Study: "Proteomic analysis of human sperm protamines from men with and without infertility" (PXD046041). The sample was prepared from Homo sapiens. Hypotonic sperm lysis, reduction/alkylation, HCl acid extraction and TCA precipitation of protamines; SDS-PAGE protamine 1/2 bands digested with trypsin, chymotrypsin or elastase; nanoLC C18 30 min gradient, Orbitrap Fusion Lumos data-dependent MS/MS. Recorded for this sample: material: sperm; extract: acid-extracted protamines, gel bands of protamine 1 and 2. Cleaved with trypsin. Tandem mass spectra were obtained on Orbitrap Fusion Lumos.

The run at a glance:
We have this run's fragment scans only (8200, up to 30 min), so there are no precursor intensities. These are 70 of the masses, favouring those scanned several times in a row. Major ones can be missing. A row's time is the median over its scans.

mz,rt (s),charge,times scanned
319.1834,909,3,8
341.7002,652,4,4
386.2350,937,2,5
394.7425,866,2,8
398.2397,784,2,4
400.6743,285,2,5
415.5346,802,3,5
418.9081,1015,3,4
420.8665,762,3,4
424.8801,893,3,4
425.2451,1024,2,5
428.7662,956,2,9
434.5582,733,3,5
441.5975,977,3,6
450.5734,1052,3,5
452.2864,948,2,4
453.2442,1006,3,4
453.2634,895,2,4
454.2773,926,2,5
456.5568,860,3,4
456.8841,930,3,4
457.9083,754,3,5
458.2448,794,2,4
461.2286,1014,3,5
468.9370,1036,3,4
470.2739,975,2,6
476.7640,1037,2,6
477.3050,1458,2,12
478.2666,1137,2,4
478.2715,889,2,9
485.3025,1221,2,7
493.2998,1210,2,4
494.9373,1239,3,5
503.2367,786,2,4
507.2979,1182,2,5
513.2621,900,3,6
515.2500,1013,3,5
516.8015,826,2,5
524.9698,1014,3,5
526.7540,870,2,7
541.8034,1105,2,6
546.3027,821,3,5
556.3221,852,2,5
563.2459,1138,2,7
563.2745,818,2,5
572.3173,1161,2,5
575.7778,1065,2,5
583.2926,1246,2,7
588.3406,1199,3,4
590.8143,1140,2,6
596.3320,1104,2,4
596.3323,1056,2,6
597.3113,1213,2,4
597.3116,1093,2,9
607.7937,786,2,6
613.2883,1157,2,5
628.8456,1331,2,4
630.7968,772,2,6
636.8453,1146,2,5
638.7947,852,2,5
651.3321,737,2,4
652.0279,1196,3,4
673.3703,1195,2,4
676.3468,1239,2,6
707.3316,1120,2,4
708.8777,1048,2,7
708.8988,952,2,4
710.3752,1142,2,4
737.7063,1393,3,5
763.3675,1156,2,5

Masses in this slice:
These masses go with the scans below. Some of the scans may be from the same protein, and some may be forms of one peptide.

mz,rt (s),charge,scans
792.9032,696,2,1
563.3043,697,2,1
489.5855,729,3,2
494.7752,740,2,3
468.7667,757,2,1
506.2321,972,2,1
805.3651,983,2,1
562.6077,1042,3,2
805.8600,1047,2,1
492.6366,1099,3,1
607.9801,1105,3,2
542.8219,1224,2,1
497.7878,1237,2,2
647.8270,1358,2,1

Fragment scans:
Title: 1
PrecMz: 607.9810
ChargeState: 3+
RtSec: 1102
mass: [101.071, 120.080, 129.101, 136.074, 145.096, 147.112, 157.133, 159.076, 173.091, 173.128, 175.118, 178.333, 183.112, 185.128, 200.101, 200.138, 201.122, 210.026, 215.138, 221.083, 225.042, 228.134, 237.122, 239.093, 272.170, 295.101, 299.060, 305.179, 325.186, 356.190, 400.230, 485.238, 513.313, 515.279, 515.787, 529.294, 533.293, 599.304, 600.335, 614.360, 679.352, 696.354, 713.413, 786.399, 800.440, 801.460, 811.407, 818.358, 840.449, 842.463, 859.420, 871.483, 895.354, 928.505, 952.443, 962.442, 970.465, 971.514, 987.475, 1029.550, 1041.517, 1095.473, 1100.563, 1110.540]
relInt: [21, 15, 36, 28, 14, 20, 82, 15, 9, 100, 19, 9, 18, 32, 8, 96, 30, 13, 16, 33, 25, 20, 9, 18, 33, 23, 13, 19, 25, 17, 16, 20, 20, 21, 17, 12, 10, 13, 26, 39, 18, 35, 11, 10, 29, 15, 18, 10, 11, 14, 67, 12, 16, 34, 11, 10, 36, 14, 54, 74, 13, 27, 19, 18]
Likeliest peptide: SITYKEEEDLTLQPR (very strong, 99%)
Fragment ions:
Imm-Q 101.071
Imm-Y 136.074
a2 173.128
y1 175.118
b2-H2O 183.112
b2 201.122
y2 272.170
y3 400.230
y4 513.313
y5 614.360
y11²⁺ 679.352
y13²⁺ 811.407
y7 842.463
y14-NH3²⁺ 859.420
b8-H2O 962.442
y8 971.514
b9 1095.473
y9 1100.563

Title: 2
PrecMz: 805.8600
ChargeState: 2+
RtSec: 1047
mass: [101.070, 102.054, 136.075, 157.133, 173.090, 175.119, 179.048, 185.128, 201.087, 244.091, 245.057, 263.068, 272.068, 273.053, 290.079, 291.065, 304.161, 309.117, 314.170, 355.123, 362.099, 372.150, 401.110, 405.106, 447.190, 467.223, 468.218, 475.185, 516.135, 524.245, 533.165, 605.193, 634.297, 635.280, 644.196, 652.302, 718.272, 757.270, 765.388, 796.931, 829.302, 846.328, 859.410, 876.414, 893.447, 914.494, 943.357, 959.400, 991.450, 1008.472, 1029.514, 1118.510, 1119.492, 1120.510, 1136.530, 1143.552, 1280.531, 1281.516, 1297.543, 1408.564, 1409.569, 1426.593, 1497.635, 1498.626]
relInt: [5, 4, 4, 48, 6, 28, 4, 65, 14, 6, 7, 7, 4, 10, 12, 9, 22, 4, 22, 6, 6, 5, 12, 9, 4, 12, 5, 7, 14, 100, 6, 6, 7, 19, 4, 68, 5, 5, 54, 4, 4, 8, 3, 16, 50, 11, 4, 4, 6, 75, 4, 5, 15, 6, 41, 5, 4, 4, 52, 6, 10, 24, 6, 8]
Likeliest peptide: LAEC(cam)Q(deam)DQLQGYER (very strong, 98%)
Fragment ions:
Imm-Q 101.070
Imm-E 102.054
Imm-Y 136.075
a2 157.133
internal AE-CO 173.090
y1 175.119
b2 185.128
internal AE 201.087
internal DQ 244.091
internal EC(cam)-H2O 272.068
internal EC(cam) 290.079
y2 304.161
b3 314.170
internal C(cam)Q(deam)D 405.106
y3 467.223
y4 524.245
internal C(cam)Q(deam)DQ 533.165
y5-H2O 634.297
y5-NH3 635.280
y5 652.302
b6 718.272
y6 765.388
b7-NH3 829.302
b7 846.328
y7-NH3 876.414
y7 893.447
y8-NH3 991.450
y8 1008.472
y10 1297.543
y11-H2O 1408.564
y11-NH3 1409.569
y11 1426.593
y12 1497.635
y12 iso1 1498.626

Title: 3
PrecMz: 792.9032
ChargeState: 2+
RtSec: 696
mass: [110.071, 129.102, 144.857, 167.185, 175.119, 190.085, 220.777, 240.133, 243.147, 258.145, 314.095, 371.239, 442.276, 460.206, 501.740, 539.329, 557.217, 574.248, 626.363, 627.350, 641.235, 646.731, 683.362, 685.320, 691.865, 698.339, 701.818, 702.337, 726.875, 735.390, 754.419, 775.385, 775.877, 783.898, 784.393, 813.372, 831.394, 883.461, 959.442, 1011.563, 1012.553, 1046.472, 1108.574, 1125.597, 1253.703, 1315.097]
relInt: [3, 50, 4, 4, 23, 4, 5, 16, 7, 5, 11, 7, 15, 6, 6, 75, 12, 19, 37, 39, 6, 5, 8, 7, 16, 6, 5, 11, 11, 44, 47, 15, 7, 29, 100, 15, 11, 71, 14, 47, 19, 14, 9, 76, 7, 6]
Likeliest peptide: DSEKNKEQSPPGLR (very strong, 99%)
Fragment ions:
y1 175.119
internal EK-H2O 240.133
internal KN 243.147
internal EK 258.145
b3-H2O 314.095
internal KNK 371.239
y4 442.276
b4 460.206
y5 539.329
b5-NH3 557.217
b5 574.248
y6 626.363
y11²⁺ 627.350
y12-NH3²⁺ 683.362
b6-NH3 685.320
y12²⁺ 691.865
b6 702.337
y13-NH3²⁺ 726.875
y13²⁺ 735.390
y7 754.419
prec-H2O²⁺ 783.898
prec-NH3²⁺ 784.393
b7-H2O 813.372
b7 831.394
y8 883.461
b8 959.442
y9 1011.563
b9 1046.472
y10-NH3 1108.574
y10 1125.597
y11 1253.703

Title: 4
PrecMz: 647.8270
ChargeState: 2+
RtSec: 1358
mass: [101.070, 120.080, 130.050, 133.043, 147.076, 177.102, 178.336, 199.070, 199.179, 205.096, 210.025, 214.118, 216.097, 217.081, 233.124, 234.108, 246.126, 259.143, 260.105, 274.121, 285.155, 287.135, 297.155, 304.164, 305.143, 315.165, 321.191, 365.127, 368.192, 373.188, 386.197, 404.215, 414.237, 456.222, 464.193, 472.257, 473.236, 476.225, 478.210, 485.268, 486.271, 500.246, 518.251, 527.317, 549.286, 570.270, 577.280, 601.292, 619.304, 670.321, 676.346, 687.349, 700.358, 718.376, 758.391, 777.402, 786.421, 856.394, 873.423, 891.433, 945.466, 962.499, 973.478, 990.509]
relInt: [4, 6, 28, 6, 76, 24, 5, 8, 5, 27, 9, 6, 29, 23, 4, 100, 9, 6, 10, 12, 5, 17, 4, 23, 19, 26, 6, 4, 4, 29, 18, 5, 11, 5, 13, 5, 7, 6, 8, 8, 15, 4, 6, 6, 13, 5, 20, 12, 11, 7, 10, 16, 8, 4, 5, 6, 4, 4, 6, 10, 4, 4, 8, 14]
Likeliest peptide: GFVC(cam)IVTNVASQ (very strong, 99%)
Fragment ions:
Imm-Q 101.070
Imm-F 120.080
y1-NH3 130.050
Imm-C(cam) 133.043
y1 147.076
a2 177.102
b2 205.096
internal NV 214.118
y2-H2O 216.097
y2-NH3 217.081
y2 234.108
internal C(cam)I-CO 246.126
internal VC(cam) 260.105
internal C(cam)I 274.121
internal NVA 285.155
y3-H2O 287.135
internal VTN-H2O 297.155
b3 304.164
y3 305.143
internal VTN 315.165
internal VC(cam)I 373.188
y4-H2O 386.197
y4 404.215
internal VTNV 414.237
b4 464.193
internal VC(cam)IV 472.257
y5-H2O 500.246
y5 518.251
a5 549.286
b5 577.280
y6-H2O 601.292
y6 619.304
b6 676.346
y7-H2O 700.358
y7 718.376
b7 777.402
b8-H2O 873.423
b8 891.433
b9-NH3 973.478
b9 990.509

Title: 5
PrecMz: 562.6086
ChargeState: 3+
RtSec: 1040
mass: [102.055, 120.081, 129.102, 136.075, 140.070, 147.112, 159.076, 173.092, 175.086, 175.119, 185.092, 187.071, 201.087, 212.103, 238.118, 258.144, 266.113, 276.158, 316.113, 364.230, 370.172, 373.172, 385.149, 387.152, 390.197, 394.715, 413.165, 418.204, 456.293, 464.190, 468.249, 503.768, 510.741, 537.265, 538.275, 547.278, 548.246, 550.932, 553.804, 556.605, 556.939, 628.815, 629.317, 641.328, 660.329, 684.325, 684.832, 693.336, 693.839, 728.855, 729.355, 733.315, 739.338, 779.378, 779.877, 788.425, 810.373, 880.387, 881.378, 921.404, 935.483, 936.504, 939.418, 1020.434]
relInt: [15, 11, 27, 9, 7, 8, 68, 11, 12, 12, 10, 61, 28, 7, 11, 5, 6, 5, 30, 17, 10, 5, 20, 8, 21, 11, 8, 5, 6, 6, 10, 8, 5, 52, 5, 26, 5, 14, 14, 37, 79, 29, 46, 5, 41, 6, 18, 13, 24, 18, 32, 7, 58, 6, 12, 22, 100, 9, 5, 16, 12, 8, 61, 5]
Likeliest peptide: QTAEYSAFKLENER (very strong, 99%)
Fragment ions:
Imm-E 102.055
Imm-F 120.081
Imm-Y 136.075
y1 175.119
b2-H2O 212.103
y6²⁺ 394.715
b4-NH3 413.165
y3 418.204
y7²⁺ 468.249
y8²⁺ 503.768
y9-H2O²⁺ 538.275
y9²⁺ 547.278
prec-H2O³⁺ 556.605
y10²⁺ 628.815
y5 660.329
y11-H2O²⁺ 684.325
y11²⁺ 693.336
y12²⁺ 728.855
b7-H2O 733.315
y13²⁺ 779.378
y6 788.425
b8-H2O 880.387
y7 935.483

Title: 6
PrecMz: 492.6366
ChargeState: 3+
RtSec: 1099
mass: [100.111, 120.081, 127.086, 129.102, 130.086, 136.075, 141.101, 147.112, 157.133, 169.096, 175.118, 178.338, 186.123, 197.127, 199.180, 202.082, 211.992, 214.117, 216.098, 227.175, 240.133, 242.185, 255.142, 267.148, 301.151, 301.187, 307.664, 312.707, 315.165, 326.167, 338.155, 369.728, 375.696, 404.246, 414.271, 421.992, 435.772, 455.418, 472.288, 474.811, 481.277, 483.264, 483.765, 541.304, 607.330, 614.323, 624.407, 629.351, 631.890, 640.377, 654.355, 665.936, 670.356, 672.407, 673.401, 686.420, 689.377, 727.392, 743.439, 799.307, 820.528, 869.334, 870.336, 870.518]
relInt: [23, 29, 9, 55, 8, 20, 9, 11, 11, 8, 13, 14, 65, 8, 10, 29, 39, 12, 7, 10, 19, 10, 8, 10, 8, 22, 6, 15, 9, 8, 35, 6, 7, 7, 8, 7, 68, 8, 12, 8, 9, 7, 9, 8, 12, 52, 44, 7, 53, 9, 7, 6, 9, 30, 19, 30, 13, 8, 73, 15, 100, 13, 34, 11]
Likeliest peptide: NVSNLKPVPLIGPK (very strong, 99%)
Fragment ions:
y1-H2O 129.102
y1-NH3 130.086
y1 147.112
a2 186.123
b2 214.117
b3 301.151
y3 301.187
y6²⁺ 312.707
internal SNL 315.165
y4 414.271
y9²⁺ 474.811
y6 624.407
y12²⁺ 631.890
y8 820.528

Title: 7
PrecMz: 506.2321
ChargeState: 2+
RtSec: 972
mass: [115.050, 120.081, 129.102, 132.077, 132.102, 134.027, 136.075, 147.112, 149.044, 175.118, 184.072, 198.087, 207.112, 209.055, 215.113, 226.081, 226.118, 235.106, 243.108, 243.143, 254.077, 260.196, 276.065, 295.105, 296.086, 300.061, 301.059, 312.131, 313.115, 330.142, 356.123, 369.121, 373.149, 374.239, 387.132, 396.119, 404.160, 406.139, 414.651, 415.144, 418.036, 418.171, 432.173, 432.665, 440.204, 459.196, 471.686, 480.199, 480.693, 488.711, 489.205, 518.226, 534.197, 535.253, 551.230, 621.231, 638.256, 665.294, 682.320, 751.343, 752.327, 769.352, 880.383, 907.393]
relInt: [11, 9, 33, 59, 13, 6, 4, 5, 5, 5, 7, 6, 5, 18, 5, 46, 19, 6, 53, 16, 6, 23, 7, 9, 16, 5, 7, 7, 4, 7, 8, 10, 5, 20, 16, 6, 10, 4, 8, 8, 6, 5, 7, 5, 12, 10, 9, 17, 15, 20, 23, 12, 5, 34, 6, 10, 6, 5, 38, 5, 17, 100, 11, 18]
Likeliest peptide: NQSFC(cam)N(deam)KI (very strong, 99%)
Fragment ions:
Imm-F 120.081
y1 132.102
internal SF-CO 207.112
a2 215.113
b2-NH3 226.081
internal SF 235.106
b2 243.108
y2 260.196
internal C(cam)N(deam) 276.065
b3-H2O 312.131
b3-NH3 313.115
b3 330.142
internal C(cam)N(deam)K 404.160
b7-NH3²⁺ 432.173
y7-H2O²⁺ 440.204
b4-H2O 459.196
y4-NH3 518.226
y4 535.253
internal FC(cam)N(deam)K 551.230
y5-NH3 665.294
y5 682.320
y6-H2O 751.343
y6-NH3 752.327
y6 769.352
y7-NH3 880.383

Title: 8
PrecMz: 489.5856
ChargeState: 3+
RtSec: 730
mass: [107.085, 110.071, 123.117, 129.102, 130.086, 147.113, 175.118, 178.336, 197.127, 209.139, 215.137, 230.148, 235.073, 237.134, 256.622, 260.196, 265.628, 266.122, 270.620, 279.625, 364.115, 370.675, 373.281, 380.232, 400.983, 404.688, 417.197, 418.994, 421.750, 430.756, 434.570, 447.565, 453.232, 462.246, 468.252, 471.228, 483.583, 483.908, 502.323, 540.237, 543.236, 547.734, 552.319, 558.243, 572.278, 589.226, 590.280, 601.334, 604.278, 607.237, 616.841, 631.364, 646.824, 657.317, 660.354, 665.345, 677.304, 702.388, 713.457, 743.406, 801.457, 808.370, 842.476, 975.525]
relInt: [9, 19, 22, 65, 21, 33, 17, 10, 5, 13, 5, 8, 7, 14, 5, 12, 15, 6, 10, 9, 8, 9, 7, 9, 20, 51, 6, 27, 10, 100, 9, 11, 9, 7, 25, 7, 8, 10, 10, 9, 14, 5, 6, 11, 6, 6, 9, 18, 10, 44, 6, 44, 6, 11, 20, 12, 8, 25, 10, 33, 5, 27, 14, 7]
Likeliest peptide: M(ox)SEKDTKEEILK (very strong, 99%)
Fragment ions:
y1-H2O 129.102
y1-NH3 130.086
y1 147.113
b2 235.073
y2 260.196
b3 364.115
y3 373.281
y6²⁺ 380.232
y7-H2O²⁺ 421.750
y7²⁺ 430.756
prec-CH4SO³⁺ 468.252
prec-H2O³⁺ 483.583
prec-NH3³⁺ 483.908
y4 502.323
b5-CH4SO 543.236
b9²⁺ 547.734
y9²⁺ 552.319
b5-H2O 589.226
b10²⁺ 604.278
b5 607.237
y10²⁺ 616.841
y5 631.364
y11²⁺ 660.354
y8 975.525

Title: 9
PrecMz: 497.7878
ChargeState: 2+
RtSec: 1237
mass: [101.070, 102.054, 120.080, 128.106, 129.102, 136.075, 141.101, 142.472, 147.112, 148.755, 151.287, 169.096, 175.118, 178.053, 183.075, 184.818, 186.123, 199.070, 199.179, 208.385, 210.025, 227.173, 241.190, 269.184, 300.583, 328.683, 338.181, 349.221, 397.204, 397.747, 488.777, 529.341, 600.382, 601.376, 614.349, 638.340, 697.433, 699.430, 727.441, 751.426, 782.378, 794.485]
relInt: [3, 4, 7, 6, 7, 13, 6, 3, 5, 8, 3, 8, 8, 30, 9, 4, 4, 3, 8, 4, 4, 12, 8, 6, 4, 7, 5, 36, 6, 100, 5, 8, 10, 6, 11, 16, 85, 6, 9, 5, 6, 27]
Likeliest peptide: (ac)-SAPPALQIR (very strong, 99%)
Fragment ions:
Imm-Q 101.070
a1 102.054
internal AP-CO 141.101
internal AP 169.096
y1 175.118
b2-H2O 183.075
y6²⁺ 349.221
y7²⁺ 397.747
prec-H2O²⁺ 488.777
y4 529.341
y5 600.382
y6 697.433
y7 794.485

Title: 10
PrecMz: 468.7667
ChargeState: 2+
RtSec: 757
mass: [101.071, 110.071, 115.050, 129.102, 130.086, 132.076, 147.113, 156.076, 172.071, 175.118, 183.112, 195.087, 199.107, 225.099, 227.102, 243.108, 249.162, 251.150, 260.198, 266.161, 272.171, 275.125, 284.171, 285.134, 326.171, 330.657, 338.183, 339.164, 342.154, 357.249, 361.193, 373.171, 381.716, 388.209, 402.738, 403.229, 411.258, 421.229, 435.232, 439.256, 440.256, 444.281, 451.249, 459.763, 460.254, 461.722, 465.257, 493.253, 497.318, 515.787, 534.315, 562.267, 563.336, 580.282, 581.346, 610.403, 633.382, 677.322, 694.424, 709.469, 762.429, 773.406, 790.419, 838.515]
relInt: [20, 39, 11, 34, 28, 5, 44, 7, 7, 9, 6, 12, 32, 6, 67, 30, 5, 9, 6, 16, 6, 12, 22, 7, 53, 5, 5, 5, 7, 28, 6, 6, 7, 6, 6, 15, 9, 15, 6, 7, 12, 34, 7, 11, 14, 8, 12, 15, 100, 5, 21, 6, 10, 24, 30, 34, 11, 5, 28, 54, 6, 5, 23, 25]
Likeliest peptide: GGQLHSPLK (very strong, 99%)
Fragment ions:
Imm-Q 101.071
Imm-H 110.071
b2 115.050
y1-H2O 129.102
y1-NH3 130.086
y1 147.113
b3-H2O 225.099
b3 243.108
y2 260.198
b7-NH3²⁺ 330.657
b4-H2O 338.183
b4-NH3 339.164
y3 357.249
y7-H2O²⁺ 402.738
y7-NH3²⁺ 403.229
internal LHSP 435.232
y8²⁺ 440.256
y4 444.281
prec-H2O²⁺ 459.763
prec-NH3²⁺ 460.254
a5 465.257
b5 493.253
b6-H2O 562.267
b6 580.282
y6 694.424
a8 762.429
b8 790.419

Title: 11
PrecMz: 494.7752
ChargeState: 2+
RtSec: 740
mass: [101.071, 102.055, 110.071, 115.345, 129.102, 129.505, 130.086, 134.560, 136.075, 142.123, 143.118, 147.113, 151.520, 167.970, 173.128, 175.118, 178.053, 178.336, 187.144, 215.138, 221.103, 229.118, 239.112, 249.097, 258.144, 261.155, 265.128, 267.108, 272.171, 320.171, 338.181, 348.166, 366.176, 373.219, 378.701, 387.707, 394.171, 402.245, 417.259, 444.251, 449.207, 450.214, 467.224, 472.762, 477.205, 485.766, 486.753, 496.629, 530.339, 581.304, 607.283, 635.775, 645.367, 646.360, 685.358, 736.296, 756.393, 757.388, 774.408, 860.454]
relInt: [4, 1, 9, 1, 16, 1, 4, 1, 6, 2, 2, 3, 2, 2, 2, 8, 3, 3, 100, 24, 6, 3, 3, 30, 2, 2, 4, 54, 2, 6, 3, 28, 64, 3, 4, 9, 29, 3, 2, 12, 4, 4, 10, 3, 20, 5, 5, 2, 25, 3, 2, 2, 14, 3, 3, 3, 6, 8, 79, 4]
Likeliest peptide: TIEDLRNK (very strong, 99%)
Fragment ions:
Imm-E 102.055
y1-H2O 129.102
y1-NH3 130.086
y1 147.113
a2 187.144
b2 215.138
internal DL 229.118
y2 261.155
y6-H2O²⁺ 378.701
y6²⁺ 387.707
y3 417.259
y7²⁺ 444.251
prec-H2O²⁺ 485.766
y4 530.339
y5 645.367
y6-H2O 756.393
y6-NH3 757.388
y6 774.408

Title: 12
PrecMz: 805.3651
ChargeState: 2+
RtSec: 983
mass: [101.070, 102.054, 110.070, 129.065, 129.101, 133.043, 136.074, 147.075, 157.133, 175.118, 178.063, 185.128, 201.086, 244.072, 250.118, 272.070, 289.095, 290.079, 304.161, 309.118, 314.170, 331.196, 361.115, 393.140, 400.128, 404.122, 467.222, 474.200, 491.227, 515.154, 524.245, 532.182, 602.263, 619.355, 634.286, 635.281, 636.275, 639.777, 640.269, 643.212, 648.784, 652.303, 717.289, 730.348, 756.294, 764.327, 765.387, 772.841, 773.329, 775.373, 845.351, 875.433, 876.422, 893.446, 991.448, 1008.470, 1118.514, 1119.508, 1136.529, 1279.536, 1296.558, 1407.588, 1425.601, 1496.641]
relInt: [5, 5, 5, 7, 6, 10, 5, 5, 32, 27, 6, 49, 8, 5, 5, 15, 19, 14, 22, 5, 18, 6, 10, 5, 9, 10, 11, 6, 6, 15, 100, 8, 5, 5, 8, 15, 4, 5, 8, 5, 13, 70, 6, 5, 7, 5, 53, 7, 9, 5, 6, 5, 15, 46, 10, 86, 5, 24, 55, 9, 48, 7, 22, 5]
Against scan 2, the neutral mass is about 0.99 Da lighter. Recurring here: that scan's y1, y2, y3, y4, y5, y6, y7 and y8. Moved by the same mass: scan 2's b6 to 717.289, b7 to 845.351, y10 to 1296.558, y11 to 1425.601, y12 to 1496.641.
Likeliest peptide: LAEC(cam)QDQLQGYER (very strong, 99%)
Fragment ions:
Imm-Q 101.070
Imm-E 102.054
Imm-C(cam) 133.043
Imm-Y 136.074
a2 157.133
y1 175.118
b2 185.128
internal AE 201.086
internal EC(cam)-H2O 272.070
internal C(cam)Q 289.095
internal EC(cam) 290.079
y2 304.161
b3 314.170
internal AEC(cam) 361.115
internal C(cam)QD 404.122
y3 467.222
b4 474.200
y4 524.245
internal C(cam)QDQ 532.182
b5 602.263
y5-H2O 634.286
y5-NH3 635.281
y10-H2O²⁺ 639.777
y10-NH3²⁺ 640.269
y10²⁺ 648.784
y5 652.303
b6 717.289
y6 765.387
b7 845.351
y7-H2O 875.433
y7-NH3 876.422
y7 893.446
y8-NH3 991.448
y8 1008.470
y9-H2O 1118.514
y9-NH3 1119.508
y9 1136.529
y10-NH3 1279.536
y10 1296.558
y11-H2O 1407.588
y11 1425.601
y12 1496.641

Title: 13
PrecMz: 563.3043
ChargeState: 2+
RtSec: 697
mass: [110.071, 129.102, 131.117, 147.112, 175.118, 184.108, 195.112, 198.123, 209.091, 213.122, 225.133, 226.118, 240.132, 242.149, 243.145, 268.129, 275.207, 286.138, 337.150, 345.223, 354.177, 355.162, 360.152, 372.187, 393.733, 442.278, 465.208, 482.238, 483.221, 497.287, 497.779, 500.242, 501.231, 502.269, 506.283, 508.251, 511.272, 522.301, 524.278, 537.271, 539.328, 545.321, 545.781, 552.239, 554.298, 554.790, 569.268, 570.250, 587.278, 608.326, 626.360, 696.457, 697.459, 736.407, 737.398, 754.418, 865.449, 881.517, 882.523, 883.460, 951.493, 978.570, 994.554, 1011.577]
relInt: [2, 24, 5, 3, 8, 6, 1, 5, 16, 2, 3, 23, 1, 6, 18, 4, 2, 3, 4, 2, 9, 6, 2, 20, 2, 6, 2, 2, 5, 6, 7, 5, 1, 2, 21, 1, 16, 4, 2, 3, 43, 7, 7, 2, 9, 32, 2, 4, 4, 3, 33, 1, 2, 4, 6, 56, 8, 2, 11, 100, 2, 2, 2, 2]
Against scan 3, the neutral mass is about 459.20 Da lighter. Recurring here: scan 3's y1, y4, y5, y6, y7 and y8. Shifted by that mass: that scan's b6 to 243.145 (b2 here), b7 to 372.187 (b3 here), b8 to 500.242 (b4 here), b9 to 587.278 (b5 here).
Likeliest peptide: NKEQSPPGLR (very strong, 99%)
Fragment ions:
y1 175.118
internal PP 195.112
b2-H2O 225.133
b2-NH3 226.118
b2 243.145
y3 345.223
b3-H2O 354.177
b3-NH3 355.162
b3 372.187
y4 442.278
b4-H2O 482.238
b4-NH3 483.221
b4 500.242
y9²⁺ 506.283
y5-NH3 522.301
y5 539.328
prec-H2O²⁺ 554.298
prec-NH3²⁺ 554.790
b5-H2O 569.268
b5-NH3 570.250
b5 587.278
y6 626.360
y7-H2O 736.407
y7-NH3 737.398
y7 754.418
y8-H2O 865.449
y8 883.460
b9 951.493

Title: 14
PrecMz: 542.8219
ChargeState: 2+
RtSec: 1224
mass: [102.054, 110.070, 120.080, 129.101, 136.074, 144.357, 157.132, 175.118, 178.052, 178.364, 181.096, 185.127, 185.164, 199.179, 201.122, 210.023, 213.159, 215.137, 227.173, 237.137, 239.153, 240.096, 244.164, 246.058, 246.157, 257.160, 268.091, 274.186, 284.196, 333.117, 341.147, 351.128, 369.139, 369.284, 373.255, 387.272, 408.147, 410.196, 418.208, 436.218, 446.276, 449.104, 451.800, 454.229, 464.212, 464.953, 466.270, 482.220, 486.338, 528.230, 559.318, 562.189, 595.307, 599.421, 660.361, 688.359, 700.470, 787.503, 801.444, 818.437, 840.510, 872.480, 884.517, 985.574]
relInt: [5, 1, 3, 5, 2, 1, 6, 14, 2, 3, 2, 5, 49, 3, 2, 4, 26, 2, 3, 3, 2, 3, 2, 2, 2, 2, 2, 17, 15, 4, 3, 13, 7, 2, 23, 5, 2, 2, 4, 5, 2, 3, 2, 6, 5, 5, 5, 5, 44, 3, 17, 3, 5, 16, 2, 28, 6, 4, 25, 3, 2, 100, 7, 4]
Likeliest peptide: VIALEGDIVR (very strong, 99%)
Fragment ions:
Imm-E 102.054
internal IA-CO 157.132
y1 175.118
internal IA 185.127
a2 185.164
b2 213.159
y2-NH3 257.160
y2 274.186
b3 284.196
y3 387.272
y5 559.318
y6 688.359
y7 801.444
y8 872.480
y9 985.574

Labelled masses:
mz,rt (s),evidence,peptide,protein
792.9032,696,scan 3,DSEKNKEQSPPGLR,FAM209A (or a close relative)
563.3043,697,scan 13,NKEQSPPGLR,FAM209A (or a close relative)
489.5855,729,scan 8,M(ox)SEKDTKEEILK,CETN1 (or a close relative)
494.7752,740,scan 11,TIEDLRNK,"KRT14 (or a close relative), a contaminant"
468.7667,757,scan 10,GGQLHSPLK,FAM209A
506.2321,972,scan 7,NQSFC(cam)N(deam)KI,ACRV1
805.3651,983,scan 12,LAEC(cam)QDQLQGYER,ODF2
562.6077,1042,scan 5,QTAEYSAFKLENER,ODF2
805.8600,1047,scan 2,LAEC(cam)Q(deam)DQLQGYER,ODF2
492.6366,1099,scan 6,NVSNLKPVPLIGPK,SCCPDH
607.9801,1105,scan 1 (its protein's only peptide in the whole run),SITYKEEEDLTLQPR,OAZ3 (rests on one peptide)
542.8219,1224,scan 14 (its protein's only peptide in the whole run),VIALEGDIVR,IMMP2L (rests on one peptide)
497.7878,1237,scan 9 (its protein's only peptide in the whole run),(ac)-SAPPALQIR,VMAC (rests on one peptide)
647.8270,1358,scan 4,GFVC(cam)IVTNVASQ,GPX4

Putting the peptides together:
- Scans 2, 5 and 12: 2 peptides of Outer dense fiber protein 2 (ODF2, Q5BJF6). These scans cover residues 497-510 and 610-622 of its 829 residues.
- Scans 3, 10 and 13: 3 peptides of Protein FAM209A (FAM209A, Q5JX71). These scans cover residues 78-100 of its 171 residues. 2 of the peptides could also come from a close relative.